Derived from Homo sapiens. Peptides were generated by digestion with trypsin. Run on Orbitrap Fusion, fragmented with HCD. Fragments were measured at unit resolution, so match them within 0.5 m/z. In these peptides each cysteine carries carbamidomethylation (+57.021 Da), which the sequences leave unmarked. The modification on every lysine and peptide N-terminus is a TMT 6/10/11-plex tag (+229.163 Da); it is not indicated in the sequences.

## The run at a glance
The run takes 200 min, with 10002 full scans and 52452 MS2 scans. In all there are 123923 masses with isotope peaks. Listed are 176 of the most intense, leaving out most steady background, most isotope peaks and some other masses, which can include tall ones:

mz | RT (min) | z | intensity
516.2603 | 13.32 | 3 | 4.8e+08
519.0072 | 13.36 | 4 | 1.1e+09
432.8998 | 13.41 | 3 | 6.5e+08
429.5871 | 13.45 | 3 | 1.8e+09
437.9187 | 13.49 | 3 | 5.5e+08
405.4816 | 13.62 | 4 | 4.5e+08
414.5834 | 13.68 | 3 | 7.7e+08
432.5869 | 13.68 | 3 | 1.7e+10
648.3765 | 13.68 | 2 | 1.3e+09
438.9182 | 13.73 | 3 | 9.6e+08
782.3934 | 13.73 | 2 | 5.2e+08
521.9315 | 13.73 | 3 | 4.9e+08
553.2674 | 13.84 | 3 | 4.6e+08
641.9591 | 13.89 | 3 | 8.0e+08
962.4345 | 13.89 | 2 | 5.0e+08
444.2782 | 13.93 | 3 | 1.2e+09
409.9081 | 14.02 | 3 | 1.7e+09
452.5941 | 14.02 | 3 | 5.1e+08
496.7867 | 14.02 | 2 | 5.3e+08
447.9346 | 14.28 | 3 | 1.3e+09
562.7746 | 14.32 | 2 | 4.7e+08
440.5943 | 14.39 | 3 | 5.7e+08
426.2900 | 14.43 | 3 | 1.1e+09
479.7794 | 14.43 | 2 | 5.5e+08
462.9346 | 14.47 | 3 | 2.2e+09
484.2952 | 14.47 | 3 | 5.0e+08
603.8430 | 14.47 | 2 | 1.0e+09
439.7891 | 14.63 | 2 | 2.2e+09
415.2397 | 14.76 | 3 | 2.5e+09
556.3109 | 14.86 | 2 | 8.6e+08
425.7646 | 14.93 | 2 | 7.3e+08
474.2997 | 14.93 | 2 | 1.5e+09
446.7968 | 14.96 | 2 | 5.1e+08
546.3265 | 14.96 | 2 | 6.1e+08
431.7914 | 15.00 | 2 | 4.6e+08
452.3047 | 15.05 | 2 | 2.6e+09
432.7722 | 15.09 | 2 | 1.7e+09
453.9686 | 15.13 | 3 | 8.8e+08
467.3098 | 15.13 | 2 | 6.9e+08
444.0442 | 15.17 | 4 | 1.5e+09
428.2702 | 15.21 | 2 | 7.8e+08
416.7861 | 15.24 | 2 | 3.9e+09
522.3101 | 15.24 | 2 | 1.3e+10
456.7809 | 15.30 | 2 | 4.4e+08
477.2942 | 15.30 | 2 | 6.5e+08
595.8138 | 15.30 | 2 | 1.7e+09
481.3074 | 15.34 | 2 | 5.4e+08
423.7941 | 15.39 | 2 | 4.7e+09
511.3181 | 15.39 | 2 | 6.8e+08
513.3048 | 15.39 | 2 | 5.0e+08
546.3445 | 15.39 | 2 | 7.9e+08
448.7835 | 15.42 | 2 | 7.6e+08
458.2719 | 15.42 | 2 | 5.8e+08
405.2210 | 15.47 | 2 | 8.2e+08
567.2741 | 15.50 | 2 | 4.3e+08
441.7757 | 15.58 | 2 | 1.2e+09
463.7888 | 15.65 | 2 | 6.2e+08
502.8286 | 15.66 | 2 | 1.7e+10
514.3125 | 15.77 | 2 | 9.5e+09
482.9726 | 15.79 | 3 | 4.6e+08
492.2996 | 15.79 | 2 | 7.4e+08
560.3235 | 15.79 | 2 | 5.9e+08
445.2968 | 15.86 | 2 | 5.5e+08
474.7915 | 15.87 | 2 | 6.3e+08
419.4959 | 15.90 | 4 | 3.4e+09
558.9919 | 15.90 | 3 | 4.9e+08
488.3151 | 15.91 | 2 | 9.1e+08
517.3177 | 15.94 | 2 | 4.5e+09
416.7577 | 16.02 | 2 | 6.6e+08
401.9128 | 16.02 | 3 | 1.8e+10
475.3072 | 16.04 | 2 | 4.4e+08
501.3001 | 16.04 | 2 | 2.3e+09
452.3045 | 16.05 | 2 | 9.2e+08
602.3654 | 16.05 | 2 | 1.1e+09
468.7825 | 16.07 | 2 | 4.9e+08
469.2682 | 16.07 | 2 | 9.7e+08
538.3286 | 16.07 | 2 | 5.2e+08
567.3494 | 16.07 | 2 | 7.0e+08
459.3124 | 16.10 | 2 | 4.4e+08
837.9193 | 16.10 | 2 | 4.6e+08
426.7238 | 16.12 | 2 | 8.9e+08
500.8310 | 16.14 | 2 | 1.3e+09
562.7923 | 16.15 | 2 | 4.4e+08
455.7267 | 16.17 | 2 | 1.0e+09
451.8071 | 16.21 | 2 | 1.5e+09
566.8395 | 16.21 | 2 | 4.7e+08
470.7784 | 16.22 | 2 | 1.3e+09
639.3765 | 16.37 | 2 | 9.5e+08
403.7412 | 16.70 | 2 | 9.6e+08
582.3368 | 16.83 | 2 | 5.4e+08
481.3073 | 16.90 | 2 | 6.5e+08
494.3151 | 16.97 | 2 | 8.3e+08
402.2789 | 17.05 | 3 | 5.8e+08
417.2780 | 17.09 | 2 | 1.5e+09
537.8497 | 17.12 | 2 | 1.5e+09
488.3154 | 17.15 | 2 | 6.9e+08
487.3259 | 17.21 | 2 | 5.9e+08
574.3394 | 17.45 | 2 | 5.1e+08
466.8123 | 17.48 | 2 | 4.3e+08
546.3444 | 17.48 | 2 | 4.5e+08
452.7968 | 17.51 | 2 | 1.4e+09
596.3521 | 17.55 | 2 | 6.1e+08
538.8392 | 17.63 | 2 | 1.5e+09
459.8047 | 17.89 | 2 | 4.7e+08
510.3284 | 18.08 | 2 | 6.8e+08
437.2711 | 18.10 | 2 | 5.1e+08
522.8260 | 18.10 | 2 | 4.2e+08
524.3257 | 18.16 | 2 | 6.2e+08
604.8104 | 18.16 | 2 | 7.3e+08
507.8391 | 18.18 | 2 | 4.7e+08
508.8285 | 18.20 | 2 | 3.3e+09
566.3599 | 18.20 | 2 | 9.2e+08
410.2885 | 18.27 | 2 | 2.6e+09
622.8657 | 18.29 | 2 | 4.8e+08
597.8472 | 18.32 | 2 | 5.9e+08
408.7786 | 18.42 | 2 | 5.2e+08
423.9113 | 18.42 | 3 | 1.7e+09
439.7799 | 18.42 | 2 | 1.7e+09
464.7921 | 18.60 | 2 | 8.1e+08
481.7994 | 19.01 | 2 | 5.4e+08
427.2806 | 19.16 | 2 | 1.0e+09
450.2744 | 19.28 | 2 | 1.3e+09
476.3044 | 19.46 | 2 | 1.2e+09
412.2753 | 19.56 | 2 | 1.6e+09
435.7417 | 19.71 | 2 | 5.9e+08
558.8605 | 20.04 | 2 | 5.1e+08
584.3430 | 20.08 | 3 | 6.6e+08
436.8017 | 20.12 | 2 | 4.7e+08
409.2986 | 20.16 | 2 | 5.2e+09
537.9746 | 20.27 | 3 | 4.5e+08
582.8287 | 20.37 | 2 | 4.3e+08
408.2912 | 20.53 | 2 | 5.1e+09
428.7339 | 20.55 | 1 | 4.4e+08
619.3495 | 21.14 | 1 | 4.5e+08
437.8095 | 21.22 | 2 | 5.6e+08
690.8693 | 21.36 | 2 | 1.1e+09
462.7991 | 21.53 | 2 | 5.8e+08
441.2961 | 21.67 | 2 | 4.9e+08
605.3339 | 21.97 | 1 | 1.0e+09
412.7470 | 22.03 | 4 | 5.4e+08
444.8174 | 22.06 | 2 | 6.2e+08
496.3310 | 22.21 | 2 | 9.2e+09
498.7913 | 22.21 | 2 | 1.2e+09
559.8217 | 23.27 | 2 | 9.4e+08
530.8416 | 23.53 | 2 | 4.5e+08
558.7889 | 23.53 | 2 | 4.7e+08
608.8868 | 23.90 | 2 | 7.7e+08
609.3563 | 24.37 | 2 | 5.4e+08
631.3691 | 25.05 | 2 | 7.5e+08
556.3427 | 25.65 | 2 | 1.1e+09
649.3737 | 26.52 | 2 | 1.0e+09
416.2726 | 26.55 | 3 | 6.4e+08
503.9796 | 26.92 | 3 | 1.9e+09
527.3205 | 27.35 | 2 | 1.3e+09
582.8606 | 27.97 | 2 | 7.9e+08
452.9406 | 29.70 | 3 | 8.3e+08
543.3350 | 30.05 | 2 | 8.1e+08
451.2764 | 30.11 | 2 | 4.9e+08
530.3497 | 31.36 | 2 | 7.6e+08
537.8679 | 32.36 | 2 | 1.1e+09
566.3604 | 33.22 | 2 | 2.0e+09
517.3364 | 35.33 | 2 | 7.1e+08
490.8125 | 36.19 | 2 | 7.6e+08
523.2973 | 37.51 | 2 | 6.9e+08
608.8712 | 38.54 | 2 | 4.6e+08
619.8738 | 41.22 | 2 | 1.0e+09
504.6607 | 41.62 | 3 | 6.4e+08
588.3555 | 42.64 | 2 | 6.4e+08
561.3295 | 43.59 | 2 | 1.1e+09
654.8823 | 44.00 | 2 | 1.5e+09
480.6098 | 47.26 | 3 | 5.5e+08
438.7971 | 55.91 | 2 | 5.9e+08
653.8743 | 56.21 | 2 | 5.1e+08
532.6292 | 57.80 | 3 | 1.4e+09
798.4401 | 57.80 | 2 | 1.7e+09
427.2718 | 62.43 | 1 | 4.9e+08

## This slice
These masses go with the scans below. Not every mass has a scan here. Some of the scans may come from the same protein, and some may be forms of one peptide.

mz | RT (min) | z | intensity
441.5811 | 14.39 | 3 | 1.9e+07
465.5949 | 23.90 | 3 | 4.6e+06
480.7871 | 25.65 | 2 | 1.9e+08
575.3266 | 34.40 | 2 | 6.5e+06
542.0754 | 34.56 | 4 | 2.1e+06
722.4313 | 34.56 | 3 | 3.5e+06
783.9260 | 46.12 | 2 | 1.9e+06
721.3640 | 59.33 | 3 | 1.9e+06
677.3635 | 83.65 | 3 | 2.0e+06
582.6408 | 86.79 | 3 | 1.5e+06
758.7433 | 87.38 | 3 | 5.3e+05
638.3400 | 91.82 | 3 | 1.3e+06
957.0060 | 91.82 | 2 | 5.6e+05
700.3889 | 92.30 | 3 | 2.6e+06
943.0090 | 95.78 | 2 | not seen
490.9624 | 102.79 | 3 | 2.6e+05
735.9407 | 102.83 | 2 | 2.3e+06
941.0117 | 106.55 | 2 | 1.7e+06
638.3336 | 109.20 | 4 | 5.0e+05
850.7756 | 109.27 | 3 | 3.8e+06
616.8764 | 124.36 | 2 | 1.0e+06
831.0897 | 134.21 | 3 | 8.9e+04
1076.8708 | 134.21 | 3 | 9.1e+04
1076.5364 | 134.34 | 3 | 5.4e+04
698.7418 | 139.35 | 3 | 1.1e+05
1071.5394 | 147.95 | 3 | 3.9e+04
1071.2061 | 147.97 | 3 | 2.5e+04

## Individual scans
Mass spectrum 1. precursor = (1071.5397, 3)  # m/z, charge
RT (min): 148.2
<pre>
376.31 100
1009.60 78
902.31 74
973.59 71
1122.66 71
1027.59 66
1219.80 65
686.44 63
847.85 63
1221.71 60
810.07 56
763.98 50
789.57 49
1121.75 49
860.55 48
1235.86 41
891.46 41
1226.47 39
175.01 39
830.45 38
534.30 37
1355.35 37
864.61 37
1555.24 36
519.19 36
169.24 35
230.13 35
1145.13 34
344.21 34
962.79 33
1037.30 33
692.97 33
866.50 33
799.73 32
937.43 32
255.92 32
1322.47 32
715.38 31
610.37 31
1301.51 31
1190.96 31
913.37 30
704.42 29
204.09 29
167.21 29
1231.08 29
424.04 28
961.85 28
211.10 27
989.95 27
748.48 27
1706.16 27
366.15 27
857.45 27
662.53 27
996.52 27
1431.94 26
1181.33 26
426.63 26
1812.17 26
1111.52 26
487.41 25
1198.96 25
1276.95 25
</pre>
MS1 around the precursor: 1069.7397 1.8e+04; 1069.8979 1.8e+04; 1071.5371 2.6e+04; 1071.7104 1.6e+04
Candidate: NLNDSSLFVSAEEFGHLLDENMGSK via the M+1 peak [probable, 90%]
Identified fragments:
344.21 b1+
376.31 y1+
487.41 b7++
686.44 b4+
748.48 y5-NH3+
860.55 b6+
913.37 y23-H2O+++
973.59 b7+
1009.60 y7+
1122.66 y8+
1219.80 b9+
1235.86 y9+

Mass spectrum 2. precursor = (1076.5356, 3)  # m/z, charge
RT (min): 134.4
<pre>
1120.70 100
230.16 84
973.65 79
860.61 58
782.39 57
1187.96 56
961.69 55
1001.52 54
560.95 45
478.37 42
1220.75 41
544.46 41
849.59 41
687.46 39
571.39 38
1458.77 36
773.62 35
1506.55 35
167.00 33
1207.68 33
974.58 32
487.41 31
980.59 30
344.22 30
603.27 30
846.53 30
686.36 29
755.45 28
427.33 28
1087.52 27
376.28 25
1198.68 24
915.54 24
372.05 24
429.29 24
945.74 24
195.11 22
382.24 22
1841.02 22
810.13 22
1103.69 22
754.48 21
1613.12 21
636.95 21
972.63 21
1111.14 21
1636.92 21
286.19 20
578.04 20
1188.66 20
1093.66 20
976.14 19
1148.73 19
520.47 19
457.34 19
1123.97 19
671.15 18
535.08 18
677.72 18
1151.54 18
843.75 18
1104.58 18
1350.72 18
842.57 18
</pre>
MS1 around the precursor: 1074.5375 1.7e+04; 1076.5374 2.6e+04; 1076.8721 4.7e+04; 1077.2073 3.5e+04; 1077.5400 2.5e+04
Candidate: NLNDSSLFVSAEEFGHLLDENM[+15.9949]GSK [confident, 99%]
Identified fragments:
344.22 b1+
376.28 y1+
429.29 a2+
457.34 b2+
487.41 b7++
520.47 y3+
571.39 b3+
686.36 b4+
755.45 b5-H2O+
773.62 b5+
860.61 b6+
961.69 y15++
973.65 b7+
974.58 b7+ isotope
1103.69 b8-NH3+
1104.58 b8-NH3+ isotope
1120.70 b8+

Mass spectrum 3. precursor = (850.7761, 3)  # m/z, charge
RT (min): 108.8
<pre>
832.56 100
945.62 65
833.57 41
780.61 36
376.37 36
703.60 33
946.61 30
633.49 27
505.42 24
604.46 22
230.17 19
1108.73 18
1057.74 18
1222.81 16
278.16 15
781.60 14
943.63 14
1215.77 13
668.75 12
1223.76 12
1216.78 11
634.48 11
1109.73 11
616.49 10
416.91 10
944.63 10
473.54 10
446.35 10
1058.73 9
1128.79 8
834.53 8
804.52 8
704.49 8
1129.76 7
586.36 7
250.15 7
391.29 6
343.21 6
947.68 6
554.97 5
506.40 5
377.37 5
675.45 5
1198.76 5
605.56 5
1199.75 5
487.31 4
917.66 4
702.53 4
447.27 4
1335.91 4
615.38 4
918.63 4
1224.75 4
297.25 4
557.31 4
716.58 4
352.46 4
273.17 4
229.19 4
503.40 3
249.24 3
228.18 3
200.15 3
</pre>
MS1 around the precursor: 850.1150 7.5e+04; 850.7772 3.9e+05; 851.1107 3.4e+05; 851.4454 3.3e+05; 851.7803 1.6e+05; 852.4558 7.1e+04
Candidate: TDGTVEIYNLSANYFQEK [confident, 99%]
Identified fragments:
376.37 y1+
377.37 y1+ isotope
416.91 b6++
446.35 b2+
473.54 b7++
503.40 b3+
505.42 y2+
506.40 y2+ isotope
586.36 b4-H2O+
604.46 b4+
605.56 b4+ isotope
616.49 y3-NH3+
633.49 y3+
634.48 y3+ isotope
668.75 b10++
703.60 b5+
704.49 b5+ isotope
780.61 y4+
781.60 y4+ isotope
804.52 b13++ or a6+
832.56 b6+
833.57 b6+ isotope
917.66 a7+
943.63 y5+
944.63 y5+ isotope
945.62 b7+
946.61 b7+ isotope
1057.74 y6+
1058.73 y6+ isotope
1108.73 b8+
1109.73 b8+ isotope
1128.79 y7+
1129.76 y7+ isotope
1198.76 y8-NH3+
1199.75 y8-NH3+ isotope
1215.77 y8+
1216.78 y8+ isotope
1222.81 b9+
1223.76 b9+ isotope
1335.91 b10+

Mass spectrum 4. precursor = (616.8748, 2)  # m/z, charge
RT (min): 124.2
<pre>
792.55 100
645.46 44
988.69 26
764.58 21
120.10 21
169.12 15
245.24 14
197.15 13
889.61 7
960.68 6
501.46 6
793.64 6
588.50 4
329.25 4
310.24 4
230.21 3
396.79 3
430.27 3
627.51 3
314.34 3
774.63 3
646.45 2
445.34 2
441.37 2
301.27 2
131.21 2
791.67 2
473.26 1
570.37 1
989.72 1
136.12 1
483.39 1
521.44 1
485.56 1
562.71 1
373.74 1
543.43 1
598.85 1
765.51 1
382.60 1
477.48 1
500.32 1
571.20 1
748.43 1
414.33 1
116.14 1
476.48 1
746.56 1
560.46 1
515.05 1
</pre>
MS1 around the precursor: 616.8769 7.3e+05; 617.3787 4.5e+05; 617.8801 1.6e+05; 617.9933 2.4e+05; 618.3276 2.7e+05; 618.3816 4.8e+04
Candidate: VTASGFPVIL [probable, 95%]
Identified fragments:
120.10 imm(F)
245.24 y2+
301.27 a1+
329.25 b1+
430.27 b2+
441.37 y4+
501.46 b3+
645.46 y6+
646.45 y6+ isotope
764.58 a6+
774.63 b6-H2O+
792.55 b6+
793.64 b6+ isotope
889.61 b7+
960.68 a8+
988.69 b8+
989.72 b8+ isotope

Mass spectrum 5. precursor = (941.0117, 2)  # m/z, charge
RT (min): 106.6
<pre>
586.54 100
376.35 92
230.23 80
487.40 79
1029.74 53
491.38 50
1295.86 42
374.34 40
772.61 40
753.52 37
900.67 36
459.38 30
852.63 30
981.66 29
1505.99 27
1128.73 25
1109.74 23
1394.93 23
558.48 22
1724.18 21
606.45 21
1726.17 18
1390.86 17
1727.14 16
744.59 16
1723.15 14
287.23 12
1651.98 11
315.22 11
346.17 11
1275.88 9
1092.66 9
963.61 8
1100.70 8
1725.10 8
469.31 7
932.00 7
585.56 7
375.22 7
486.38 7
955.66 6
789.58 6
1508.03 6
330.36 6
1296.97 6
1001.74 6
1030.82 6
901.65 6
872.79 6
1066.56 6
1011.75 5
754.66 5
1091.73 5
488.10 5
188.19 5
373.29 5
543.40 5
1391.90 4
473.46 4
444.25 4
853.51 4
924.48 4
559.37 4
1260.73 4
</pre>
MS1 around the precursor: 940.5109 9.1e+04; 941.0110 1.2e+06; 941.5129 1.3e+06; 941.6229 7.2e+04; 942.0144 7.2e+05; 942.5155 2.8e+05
Candidate: GSIVWQEVFDDK [confident, 99%]
Identified fragments:
287.23 b1+
374.34 b2+
375.22 b2+ isotope
376.35 y1+
459.38 a3+
469.31 b3-H2O+
473.46 y2-H2O+
487.40 b3+
491.38 y2+
558.48 a4+
586.54 b4+
606.45 y3+
744.59 a5+
753.52 y4+
772.61 b5+
852.63 y5+
853.51 y5+ isotope
900.67 b6+
901.65 b6+ isotope
963.61 y6-H2O+
981.66 y6+
1001.74 a7+
1011.75 b7-H2O+
1029.74 b7+
1030.82 b7+ isotope
1091.73 y7-H2O+
1092.66 y7-NH3+
1100.70 a8+
1109.74 y7+
1128.73 b8+
1275.88 b9+
1295.86 y8+
1296.97 y8+ isotope
1390.86 b10+
1391.90 b10+ isotope
1394.93 y9+
1505.99 b11+
1508.03 y10+

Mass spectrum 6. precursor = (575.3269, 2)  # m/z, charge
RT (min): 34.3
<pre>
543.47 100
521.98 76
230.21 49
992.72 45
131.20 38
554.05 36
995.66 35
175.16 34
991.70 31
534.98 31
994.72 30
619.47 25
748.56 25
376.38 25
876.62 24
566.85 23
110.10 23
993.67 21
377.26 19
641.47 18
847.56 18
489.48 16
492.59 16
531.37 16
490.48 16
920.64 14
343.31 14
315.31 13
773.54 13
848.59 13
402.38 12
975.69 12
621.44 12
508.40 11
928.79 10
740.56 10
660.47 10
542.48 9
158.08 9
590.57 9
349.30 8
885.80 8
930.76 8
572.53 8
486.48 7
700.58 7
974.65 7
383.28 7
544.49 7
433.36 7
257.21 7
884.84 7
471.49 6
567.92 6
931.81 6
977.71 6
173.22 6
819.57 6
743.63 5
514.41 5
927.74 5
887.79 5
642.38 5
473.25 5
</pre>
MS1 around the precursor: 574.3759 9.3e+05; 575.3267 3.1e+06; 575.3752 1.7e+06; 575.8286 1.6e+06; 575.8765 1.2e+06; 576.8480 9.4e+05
Candidate: FIEEQVR [confident, 99%]
Identified fragments:
175.16 y1+
349.30 a1+
402.38 y3+
514.41 y4-NH3+
531.37 y4+
619.47 b3+
660.47 y5+
748.56 b4+
773.54 y6+
876.62 b5+
975.69 b6+

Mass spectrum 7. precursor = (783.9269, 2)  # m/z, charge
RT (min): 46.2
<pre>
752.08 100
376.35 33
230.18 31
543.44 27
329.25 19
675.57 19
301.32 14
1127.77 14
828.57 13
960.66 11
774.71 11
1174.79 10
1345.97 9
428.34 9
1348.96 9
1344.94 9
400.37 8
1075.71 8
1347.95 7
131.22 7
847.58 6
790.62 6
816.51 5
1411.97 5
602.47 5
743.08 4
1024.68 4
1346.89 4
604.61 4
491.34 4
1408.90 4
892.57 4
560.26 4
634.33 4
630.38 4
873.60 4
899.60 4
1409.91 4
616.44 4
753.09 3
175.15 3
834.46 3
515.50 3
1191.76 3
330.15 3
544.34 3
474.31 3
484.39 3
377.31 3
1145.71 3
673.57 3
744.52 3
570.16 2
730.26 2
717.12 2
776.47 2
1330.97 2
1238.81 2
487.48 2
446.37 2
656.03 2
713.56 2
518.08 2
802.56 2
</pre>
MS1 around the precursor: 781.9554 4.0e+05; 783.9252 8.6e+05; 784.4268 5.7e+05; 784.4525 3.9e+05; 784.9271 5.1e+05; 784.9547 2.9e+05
Candidate: VVDSM[+15.9949]DALDK [confident, 99%]
Identified fragments:
301.32 a1+
329.25 b1+
376.35 y1+
377.31 y1+ isotope
400.37 a2+
428.34 b2+
474.31 y2-NH3+
491.34 y2+
515.50 a3+
543.44 b3+
544.34 b3+ isotope
602.47 a4+
604.61 y3+
630.38 b4+
675.57 y4+
774.71 p-H2O++
790.62 y5+
892.57 b6+
1024.68 y7+
1191.76 b9+
1238.81 y9+

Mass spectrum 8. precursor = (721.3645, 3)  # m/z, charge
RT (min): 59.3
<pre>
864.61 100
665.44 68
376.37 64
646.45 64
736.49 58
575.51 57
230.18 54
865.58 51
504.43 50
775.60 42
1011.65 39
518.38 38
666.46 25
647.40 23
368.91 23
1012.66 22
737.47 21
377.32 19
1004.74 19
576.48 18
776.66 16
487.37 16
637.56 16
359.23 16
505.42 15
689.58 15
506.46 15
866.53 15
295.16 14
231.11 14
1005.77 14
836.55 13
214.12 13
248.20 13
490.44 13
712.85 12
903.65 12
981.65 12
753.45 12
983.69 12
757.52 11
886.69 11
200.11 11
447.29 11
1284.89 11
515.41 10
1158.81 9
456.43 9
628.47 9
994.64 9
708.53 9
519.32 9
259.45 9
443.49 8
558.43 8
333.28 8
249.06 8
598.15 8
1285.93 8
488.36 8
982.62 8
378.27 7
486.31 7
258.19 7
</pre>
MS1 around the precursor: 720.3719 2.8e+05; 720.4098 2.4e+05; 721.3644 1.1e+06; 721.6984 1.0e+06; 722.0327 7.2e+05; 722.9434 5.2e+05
Candidate: GCAFAQFM[+15.9949]TQEAAQK [confident, 99%]
Identified fragments:
333.28 b4++
368.91 b5++
376.37 y1+
377.32 y1+ isotope
447.29 b2+
486.31 y2-H2O+
487.37 y2-NH3+
490.44 a3+
504.43 y2+
505.42 y2+ isotope
518.38 b3+
519.32 b3+ isotope
558.43 y3-NH3+
575.51 y3+
628.47 y4-H2O+
646.45 y4+
665.44 b4+
666.46 b4+ isotope
708.53 a5+
736.49 b5+
737.47 b5+ isotope
757.52 y5-H2O+
775.60 y5+
776.66 y5+ isotope
836.55 a6+
864.61 b6+
865.58 b6+ isotope
903.65 y6+
1004.74 y7+
1005.77 y7+ isotope
1011.65 b7+
1012.66 b7+ isotope

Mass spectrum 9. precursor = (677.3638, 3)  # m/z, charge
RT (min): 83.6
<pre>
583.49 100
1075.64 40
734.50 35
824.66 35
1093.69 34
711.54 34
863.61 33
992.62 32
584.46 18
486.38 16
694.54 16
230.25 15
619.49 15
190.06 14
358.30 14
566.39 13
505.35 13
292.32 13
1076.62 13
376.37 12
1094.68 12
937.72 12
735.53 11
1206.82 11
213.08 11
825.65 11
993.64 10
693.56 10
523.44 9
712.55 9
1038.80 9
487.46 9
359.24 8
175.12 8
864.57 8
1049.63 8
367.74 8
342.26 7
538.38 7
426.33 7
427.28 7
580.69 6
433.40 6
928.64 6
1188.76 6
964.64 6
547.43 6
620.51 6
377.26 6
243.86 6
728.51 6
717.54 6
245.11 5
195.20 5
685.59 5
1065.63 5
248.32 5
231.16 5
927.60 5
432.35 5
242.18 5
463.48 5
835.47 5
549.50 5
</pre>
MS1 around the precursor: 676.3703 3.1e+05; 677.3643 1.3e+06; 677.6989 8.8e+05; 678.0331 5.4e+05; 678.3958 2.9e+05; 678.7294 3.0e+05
Candidate: QFNDEETLLQPPLTR [confident, 99%]
Identified fragments:
175.12 y1+
195.20 y3++
243.86 y4++
292.32 y5++
358.30 b1+
486.38 y4+
505.35 b2+
538.38 b7-H2O++
547.43 b7++
566.39 y5-NH3+
583.49 y5+
619.49 b3+
620.51 b3+ isotope
693.56 y6-H2O+
694.54 y6-NH3+
711.54 y6+
712.55 y6+ isotope
717.54 b4-NH3+
734.50 b4+
735.53 b4+ isotope
824.66 y7+
825.65 y7+ isotope
863.61 b5+
864.57 b5+ isotope
928.64 b14++
937.72 y8+
964.64 a6+
992.62 b6+
993.64 b6+ isotope
1038.80 y9+
1075.64 b7-H2O+
1076.62 b7-H2O+ isotope
1093.69 b7+
1094.68 b7+ isotope
1188.76 b8-H2O+
1206.82 b8+

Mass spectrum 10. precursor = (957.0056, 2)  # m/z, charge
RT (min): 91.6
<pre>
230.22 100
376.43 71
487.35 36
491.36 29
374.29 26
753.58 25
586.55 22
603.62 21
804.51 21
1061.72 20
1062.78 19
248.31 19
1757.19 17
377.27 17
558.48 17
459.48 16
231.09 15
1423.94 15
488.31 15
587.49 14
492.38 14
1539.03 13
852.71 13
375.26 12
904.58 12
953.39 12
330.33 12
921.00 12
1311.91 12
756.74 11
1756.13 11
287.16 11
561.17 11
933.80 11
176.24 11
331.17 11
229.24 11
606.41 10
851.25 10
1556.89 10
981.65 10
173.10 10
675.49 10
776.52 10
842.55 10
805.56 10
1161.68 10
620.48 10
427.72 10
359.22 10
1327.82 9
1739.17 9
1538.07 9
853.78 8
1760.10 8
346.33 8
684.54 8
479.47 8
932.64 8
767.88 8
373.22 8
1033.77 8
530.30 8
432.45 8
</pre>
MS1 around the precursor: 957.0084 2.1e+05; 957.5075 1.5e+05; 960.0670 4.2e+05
Compared with scan 5, the neutral mass is about 31.99 Da heavier. Recurring here: that scan's b3+, b4+, y1+, y2+, y3+, y4+, y5+ and y6+. Moved by the same mass: that scan's b5+ to 804.51, b6+ to 932.64, b7+ to 1061.72, b11+ to 1538.07, y8+ to 1327.82.
Candidate: GSIVW[+31.9898]QEVFDDK [probable, 90%]
Identified fragments:
287.16 b1+
346.33 a2+
374.29 b2+
376.43 y1+
377.27 y1+ isotope
459.48 a3+
487.35 b3+
488.31 b3+ isotope
491.36 y2+
558.48 a4+
586.55 b4+
606.41 y3+
753.58 y4+
776.52 a5+
804.51 b5+
805.56 b5+ isotope
852.71 y5+
853.78 y5+ isotope
932.64 b6+
981.65 y6+
1061.72 b7+
1327.82 y8+
1538.07 b11+

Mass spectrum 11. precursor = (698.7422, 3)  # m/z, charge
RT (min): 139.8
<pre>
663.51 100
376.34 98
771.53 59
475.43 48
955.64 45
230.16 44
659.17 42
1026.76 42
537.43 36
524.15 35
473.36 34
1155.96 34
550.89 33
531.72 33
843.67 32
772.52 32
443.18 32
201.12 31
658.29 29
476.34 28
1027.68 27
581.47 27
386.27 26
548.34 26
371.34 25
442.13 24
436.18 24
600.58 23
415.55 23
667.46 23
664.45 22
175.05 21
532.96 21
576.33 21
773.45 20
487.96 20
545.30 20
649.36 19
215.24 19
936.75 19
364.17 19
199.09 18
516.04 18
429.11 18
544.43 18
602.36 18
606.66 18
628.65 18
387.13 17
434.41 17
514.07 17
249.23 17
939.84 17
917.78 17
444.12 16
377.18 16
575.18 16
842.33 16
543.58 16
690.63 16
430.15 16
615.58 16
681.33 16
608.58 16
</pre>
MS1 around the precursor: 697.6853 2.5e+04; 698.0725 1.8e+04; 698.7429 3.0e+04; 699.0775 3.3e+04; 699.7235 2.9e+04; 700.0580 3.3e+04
Candidate: AEIDILAAEYISTVK [confident, 99%]
Identified fragments:
376.34 y1+
377.18 y1+ isotope
475.43 y2+
514.07 b8++
576.33 y3+
658.29 b4+
663.51 y4+
664.45 y4+ isotope
771.53 b5+
772.52 b5+ isotope
955.64 b7+
1026.76 b8+
1027.68 b8+ isotope

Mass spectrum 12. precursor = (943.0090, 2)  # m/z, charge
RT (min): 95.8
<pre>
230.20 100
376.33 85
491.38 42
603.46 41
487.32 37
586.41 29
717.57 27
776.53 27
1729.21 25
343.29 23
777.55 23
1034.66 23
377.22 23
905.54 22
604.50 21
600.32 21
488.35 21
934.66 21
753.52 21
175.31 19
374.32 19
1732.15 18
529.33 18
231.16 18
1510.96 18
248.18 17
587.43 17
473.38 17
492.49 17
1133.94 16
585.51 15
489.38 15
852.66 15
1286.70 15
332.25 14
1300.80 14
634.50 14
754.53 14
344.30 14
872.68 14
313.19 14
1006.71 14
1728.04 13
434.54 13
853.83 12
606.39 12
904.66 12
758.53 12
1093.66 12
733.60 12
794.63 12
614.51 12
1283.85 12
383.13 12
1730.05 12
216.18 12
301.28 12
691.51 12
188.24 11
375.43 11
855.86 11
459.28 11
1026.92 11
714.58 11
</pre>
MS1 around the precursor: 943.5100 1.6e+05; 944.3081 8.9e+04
Compared with scan 5, the neutral mass is about 3.99 Da heavier. Recurring here: scan 5's b2+, b3+, b4+, y1+, y2+, y3+, y4+ and y5+. Moved by the same mass: scan 5's b5+ to 776.53, b6+ to 904.66.
Candidate: GSIVW[+3.9949]QEVFDDK [probable, 90%]
Identified fragments:
374.32 b2+
376.33 y1+
377.22 y1+ isotope
459.28 a3+
473.38 y2-H2O+
487.32 b3+
491.38 y2+
492.49 y2+ isotope
586.41 b4+
606.39 y3+
753.52 y4+
758.53 b5-H2O+
776.53 b5+
852.66 y5+
904.66 b6+

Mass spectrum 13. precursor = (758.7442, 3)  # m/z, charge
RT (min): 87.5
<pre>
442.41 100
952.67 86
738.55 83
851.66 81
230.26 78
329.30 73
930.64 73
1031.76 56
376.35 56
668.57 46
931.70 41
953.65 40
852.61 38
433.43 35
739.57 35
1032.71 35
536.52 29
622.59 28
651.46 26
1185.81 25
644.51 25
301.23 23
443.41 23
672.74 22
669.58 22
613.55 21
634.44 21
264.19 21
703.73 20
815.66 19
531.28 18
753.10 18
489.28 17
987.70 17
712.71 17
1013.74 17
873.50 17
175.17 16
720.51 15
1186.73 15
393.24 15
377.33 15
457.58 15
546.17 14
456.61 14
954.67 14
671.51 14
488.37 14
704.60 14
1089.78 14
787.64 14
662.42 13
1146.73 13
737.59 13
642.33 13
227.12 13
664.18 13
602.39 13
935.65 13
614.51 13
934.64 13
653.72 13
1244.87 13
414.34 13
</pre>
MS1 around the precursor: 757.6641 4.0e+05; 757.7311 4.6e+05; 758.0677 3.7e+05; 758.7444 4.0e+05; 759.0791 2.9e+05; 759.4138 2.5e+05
Candidate: VLPEFDTPGHTLSW[+31.9898]GK [probable, 90%]
Identified fragments:
329.30 b1+
376.35 y1+
377.33 y1+ isotope
433.43 y2+
442.41 b2+
443.41 b2+ isotope
622.59 y9++
634.44 y3-NH3+
651.46 y3+
668.57 b4+
669.58 b4+ isotope
703.73 b11-H2O++
712.71 b11++
720.51 y4-H2O+
738.55 y4+
739.57 y4+ isotope
753.10 p-H2O+++
787.64 a5+
815.66 b5+
851.66 y5+
852.61 y5+ isotope
930.64 b6+
931.70 b6+ isotope
934.64 y6-H2O+
935.65 y6-NH3+
952.67 y6+
953.65 y6+ isotope
1013.74 b7-H2O+
1031.76 b7+
1032.71 b7+ isotope
1089.78 y7+
1146.73 y8+
1185.81 b9+
1186.73 b9+ isotope

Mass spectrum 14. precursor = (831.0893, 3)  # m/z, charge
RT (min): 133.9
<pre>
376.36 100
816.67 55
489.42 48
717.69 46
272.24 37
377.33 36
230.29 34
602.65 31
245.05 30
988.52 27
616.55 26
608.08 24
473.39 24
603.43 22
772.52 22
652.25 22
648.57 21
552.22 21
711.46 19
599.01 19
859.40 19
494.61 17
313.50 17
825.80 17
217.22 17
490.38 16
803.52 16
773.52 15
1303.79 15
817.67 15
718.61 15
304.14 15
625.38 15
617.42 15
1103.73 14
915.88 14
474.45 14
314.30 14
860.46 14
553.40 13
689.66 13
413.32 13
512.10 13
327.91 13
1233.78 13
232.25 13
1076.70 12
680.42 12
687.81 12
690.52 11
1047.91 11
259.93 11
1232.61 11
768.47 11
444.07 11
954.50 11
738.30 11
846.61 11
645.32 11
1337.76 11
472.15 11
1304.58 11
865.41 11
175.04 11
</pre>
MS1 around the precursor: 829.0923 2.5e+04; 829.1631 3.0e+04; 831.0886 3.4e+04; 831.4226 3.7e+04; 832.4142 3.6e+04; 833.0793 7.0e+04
Candidate: TM[+15.9949]M[+15.9949]FSEDEALCVVDLLK [confident, 99%]
Identified fragments:
376.36 y1+
377.33 y1+ isotope
489.42 y2+
490.38 y2+ isotope
602.65 y3+
608.08 b8-H2O++
625.38 b3+
717.69 y4+
718.61 y4+ isotope
772.52 b4+
816.67 y5+
817.67 y5+ isotope
859.40 b5+
988.52 b6+
1232.61 b8+
1303.79 b9+

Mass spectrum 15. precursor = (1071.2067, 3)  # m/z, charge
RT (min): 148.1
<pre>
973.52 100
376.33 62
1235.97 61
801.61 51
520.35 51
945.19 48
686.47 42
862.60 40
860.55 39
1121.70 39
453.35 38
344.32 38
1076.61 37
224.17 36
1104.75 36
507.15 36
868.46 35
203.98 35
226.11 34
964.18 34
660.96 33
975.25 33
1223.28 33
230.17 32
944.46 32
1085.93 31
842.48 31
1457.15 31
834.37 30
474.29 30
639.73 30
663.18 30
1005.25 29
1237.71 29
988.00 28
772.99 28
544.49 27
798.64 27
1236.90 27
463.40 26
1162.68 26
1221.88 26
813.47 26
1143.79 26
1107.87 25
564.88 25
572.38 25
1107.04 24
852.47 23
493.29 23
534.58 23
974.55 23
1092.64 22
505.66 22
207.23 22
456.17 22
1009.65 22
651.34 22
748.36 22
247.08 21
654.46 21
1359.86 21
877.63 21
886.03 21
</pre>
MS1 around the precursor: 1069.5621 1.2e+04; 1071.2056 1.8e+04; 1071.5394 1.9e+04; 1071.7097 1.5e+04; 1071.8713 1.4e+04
Compared with scan 2, the neutral mass is about 15.99 Da lighter. The peaks in common include that scan's b1+, b4+, b6+, b7+, y1+ and y3+.
Candidate: NLNDSSLFVSAEEFGHLLDENMGSK [probable, 90%]
Identified fragments:
344.32 b1+
376.33 y1+
463.40 y2+
520.35 y3+
651.34 y4+
686.47 b4+
842.48 b6-H2O+
860.55 b6+
973.52 b7+
974.55 b7+ isotope
1009.65 y7+
1092.64 a8+
1359.86 b11-H2O+

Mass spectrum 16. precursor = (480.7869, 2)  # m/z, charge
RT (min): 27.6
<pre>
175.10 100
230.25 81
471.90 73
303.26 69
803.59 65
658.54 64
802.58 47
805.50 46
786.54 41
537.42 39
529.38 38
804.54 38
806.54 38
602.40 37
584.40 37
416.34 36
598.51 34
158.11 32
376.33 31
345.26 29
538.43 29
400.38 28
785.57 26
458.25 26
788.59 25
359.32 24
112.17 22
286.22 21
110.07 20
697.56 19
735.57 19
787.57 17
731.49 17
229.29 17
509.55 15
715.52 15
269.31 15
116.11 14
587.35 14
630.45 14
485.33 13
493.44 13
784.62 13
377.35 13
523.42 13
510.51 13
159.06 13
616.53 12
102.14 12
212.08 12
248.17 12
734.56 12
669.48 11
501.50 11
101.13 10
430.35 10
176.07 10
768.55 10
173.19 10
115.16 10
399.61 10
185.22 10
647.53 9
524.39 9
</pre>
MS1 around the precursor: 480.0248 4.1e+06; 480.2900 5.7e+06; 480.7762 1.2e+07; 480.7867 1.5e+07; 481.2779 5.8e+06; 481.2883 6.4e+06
Candidate: unassigned

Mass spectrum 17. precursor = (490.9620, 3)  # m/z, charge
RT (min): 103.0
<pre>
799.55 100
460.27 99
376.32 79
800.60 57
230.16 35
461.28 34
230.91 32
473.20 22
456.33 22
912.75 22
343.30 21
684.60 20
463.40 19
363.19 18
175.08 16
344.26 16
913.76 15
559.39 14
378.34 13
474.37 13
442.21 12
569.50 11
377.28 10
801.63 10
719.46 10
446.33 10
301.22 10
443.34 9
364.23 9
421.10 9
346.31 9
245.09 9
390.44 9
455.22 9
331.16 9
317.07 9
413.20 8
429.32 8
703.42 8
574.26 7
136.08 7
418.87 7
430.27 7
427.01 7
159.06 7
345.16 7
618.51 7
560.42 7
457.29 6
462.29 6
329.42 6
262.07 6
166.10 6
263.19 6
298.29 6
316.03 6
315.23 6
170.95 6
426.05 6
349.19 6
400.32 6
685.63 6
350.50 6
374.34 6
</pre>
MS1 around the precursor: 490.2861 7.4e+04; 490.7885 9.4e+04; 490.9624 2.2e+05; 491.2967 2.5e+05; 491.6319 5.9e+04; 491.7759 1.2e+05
Candidate: LLLDDLVPTSR [confident, 99%]
Identified fragments:
175.08 y1+
230.91 y4++
262.07 y2+
315.23 a1+
343.30 b1+
346.31 y3-NH3+
363.19 y3+
400.32 b5++
456.33 b2+
457.29 b2+ isotope
460.27 y4+
461.28 y4+ isotope
559.39 y5+
560.42 y5+ isotope
569.50 b3+
684.60 b4+
685.63 b4+ isotope
799.55 b5+
800.60 b5+ isotope
912.75 b6+
913.76 b6+ isotope

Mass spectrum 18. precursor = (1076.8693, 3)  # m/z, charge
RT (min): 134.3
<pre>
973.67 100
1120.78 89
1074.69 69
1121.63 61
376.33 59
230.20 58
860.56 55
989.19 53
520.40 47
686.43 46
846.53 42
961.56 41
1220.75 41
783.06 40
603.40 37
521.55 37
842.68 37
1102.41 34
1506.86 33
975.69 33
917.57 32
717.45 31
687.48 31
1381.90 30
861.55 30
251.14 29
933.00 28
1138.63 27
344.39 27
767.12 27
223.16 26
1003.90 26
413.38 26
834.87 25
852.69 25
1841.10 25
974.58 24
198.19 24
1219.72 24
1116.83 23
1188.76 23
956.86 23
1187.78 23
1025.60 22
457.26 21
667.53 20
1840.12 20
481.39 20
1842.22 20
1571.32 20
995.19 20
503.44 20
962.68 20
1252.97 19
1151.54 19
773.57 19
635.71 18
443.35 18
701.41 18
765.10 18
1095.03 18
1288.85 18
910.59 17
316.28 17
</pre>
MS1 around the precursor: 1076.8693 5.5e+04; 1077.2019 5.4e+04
Candidate: NLNDSSLFVSAEEFGHLLDENM[+15.9949]GSK via the M+1 peak [confident, 99%]
Identified fragments:
316.28 a1+
344.39 b1+
376.33 y1+
457.26 b2+
503.44 y3-NH3+
520.40 y3+
667.53 y4+
686.43 b4+
773.57 b5+
852.69 y13-H2O++
860.56 b6+
910.59 y6+
961.56 y15++
973.67 b7+
974.58 b7+ isotope
989.19 b16++
1025.60 y7+
1102.41 b18++
1120.78 b8+
1121.63 b8+ isotope
1138.63 y8+
1219.72 b9+
1288.85 b10-H2O+
1506.86 b12+
1840.12 b15+
1841.10 b15+ isotope

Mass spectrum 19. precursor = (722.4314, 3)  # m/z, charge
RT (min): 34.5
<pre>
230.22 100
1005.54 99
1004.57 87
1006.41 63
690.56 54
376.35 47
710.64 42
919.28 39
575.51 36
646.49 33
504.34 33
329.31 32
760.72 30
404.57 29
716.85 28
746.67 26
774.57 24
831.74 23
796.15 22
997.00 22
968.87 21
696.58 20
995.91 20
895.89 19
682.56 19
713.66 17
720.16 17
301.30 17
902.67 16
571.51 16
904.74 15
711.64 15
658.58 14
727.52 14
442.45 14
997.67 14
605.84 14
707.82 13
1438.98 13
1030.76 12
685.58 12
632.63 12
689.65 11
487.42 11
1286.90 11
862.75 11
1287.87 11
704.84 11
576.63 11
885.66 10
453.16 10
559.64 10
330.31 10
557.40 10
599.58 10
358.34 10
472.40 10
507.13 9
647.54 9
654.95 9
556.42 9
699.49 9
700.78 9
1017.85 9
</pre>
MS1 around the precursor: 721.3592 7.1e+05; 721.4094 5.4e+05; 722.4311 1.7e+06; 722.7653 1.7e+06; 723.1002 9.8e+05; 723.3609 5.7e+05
Candidate: VIERPPLTQQQAAQK [confident, 99%]
Identified fragments:
301.30 a1+
329.31 b1+
358.34 y1-H2O+
376.35 y1+
442.45 b2+
487.42 y2-NH3+
504.34 y2+
557.40 y3-H2O+ or y8-H2O++
559.64 b8-H2O++
571.51 b3+
575.51 y3+
576.63 y3+ isotope
632.63 b9++
646.49 y4+
647.54 y4+ isotope
696.58 b10++
699.49 a4+
720.16 y11++
727.52 b4+
760.72 b11++
774.57 y5+
796.15 b12++
831.74 b13++
862.75 y13++
895.89 b14++
902.67 y6+
919.28 y14++
1030.76 y7+
1438.98 y11+

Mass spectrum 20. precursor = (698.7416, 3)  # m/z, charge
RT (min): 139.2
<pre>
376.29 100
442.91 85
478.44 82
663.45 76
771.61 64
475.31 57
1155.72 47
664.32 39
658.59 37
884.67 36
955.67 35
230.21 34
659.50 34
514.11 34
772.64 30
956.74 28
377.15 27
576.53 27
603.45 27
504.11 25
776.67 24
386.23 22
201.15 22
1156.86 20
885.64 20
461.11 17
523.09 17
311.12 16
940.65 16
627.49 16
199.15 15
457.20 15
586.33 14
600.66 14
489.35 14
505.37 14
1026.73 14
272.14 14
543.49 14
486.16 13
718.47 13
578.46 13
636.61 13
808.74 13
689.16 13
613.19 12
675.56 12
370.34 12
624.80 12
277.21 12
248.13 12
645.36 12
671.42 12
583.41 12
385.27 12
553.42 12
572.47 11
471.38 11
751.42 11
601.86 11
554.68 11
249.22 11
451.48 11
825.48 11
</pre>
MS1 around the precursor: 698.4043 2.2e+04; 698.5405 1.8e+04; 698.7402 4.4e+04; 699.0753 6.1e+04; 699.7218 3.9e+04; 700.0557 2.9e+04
The same precursor as scan 11. Shared peaks include that scan's b5+, b7+, b8+, b8++, y1+, y2+, y3+ and y4+.
Candidate: AEIDILAAEYISTVK [confident, 99%]
Identified fragments:
376.29 y1+
377.15 y1+ isotope
442.91 b6++
475.31 y2+
478.44 b7++
514.11 b8++
543.49 b3+
576.53 y3+
578.46 b9++
658.59 b4+
663.45 y4+
664.32 y4+ isotope
771.61 b5+
772.64 b5+ isotope
776.67 y5+ or y12++
884.67 b6+
885.64 b6+ isotope
955.67 b7+
1026.73 b8+
1155.72 b9+
1156.86 b9+ isotope

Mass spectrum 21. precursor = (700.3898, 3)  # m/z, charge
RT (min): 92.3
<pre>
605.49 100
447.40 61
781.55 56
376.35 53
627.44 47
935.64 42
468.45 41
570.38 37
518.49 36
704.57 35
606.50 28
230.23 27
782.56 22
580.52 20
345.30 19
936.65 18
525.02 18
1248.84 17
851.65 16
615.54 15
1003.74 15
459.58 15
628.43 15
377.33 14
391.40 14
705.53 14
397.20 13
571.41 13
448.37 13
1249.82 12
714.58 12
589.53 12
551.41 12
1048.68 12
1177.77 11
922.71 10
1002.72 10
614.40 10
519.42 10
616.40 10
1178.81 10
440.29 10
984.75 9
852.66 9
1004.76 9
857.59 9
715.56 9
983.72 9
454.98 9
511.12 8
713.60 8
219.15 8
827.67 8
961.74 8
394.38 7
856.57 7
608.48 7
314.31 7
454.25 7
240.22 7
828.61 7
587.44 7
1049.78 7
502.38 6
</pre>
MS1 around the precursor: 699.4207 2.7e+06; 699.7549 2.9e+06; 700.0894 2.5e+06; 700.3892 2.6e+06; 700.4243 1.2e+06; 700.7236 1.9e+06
Candidate: DPQGPGPGLEAFVSAAK [confident, 99%]
Identified fragments:
314.31 b4++
345.30 b1+
376.35 y1+
377.33 y1+ isotope
447.40 y2+
448.37 y2+ isotope
459.58 b8-H2O++
468.45 b8++
518.49 y3+
519.42 y3+ isotope
525.02 b9++
570.38 b3+
571.41 b3+ isotope
580.52 b10-H2O++
587.44 y4-H2O+
589.53 b10++
605.49 y4+
606.50 y4+ isotope
627.44 b4+
628.43 b4+ isotope
704.57 y5+
705.53 y5+ isotope
781.55 b6+
782.56 b6+ isotope
851.65 y6+
852.66 y6+ isotope
922.71 y7+
935.64 b8+
936.65 b8+ isotope
1048.68 b9+
1049.78 b9+ isotope
1177.77 b10+
1178.81 b10+ isotope
1248.84 b11+
1249.82 b11+ isotope

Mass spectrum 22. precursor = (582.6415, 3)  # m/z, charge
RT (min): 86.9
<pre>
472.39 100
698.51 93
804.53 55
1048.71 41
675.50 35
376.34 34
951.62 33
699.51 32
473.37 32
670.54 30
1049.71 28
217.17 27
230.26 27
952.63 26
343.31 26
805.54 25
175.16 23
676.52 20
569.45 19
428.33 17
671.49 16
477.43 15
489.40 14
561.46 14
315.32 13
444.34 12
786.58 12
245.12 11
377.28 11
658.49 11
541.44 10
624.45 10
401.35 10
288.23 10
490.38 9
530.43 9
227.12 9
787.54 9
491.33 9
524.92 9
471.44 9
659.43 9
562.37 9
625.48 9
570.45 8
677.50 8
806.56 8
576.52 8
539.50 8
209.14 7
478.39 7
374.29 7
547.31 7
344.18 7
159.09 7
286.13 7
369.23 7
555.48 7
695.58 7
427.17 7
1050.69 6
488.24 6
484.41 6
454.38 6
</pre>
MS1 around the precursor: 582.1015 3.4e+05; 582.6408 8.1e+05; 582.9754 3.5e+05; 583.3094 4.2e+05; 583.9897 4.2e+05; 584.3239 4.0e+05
Candidate: IEPEPFENCLLR [confident, 99%]
Identified fragments:
175.16 y1+
288.23 y2+
315.32 a1+
343.31 b1+
401.35 y3+
444.34 a2+
454.38 b2-H2O+
472.39 b2+
473.37 b2+ isotope
524.92 y8++
541.44 a3+
561.46 y4+
569.45 b3+
570.45 b3+ isotope
658.49 y5-NH3+
670.54 a4+
675.50 y5+
676.52 y5+ isotope
698.51 b4+
699.51 b4+ isotope
786.58 b11++
804.53 y6+
805.54 y6+ isotope
951.62 y7+
1048.71 y8+
1049.71 y8+ isotope

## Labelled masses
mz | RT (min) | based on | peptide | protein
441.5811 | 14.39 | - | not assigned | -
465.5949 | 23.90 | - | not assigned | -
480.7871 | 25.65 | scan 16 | not assigned | -
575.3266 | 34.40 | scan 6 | FIEEQVR | KIN
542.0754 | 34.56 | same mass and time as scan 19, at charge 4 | VIERPPLTQQQAAQK | NOL8
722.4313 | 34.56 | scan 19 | VIERPPLTQQQAAQK | NOL8
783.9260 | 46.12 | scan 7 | VVDSM[+15.9949]DALDK | MRPL47
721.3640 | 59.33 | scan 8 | GCAFAQFM[+15.9949]TQEAAQK | RBM28
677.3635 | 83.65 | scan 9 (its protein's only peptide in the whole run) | QFNDEETLLQPPLTR | STX17 (rests on one peptide)
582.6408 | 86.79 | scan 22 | IEPEPFENCLLR | GSS
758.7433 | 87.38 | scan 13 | VLPEFDTPGHTLSW[+31.9898]GK | HEXB
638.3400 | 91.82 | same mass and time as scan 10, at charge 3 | GSIVW[+31.9898]QEVFDDK | HEXB
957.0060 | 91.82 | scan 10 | GSIVW[+31.9898]QEVFDDK | HEXB
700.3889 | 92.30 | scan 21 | DPQGPGPGLEAFVSAAK | URB1
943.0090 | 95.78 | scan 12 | GSIVW[+3.9949]QEVFDDK | HEXB
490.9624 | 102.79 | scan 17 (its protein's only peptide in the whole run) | LLLDDLVPTSR | MRM1 (rests on one peptide)
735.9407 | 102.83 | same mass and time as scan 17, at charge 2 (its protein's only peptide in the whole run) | LLLDDLVPTSR | MRM1 (rests on one peptide)
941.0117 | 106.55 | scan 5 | GSIVWQEVFDDK | HEXB
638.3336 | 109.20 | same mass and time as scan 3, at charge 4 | TDGTVEIYNLSANYFQEK | UTP4
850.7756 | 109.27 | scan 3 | TDGTVEIYNLSANYFQEK | UTP4
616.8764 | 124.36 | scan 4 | VTASGFPVIL | HEXB
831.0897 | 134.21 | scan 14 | TM[+15.9949]M[+15.9949]FSEDEALCVVDLLK | KTN1
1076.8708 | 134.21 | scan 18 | NLNDSSLFVSAEEFGHLLDENM[+15.9949]GSK via the M+1 peak | CEBPZ
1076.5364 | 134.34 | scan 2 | NLNDSSLFVSAEEFGHLLDENM[+15.9949]GSK | CEBPZ
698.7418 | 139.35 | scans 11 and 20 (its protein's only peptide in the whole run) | AEIDILAAEYISTVK | ING5 (rests on one peptide)
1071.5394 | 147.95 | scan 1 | NLNDSSLFVSAEEFGHLLDENMGSK via the M+1 peak | CEBPZ
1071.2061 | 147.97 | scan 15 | NLNDSSLFVSAEEFGHLLDENMGSK | CEBPZ

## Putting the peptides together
- Scans 4, 5, 10, 12 and 13: 3 peptides of Beta-hexosaminidase subunit beta (HEXB, P07686). These scans cover residues 285-300, 401-412 and 436-445 of its 556 residues.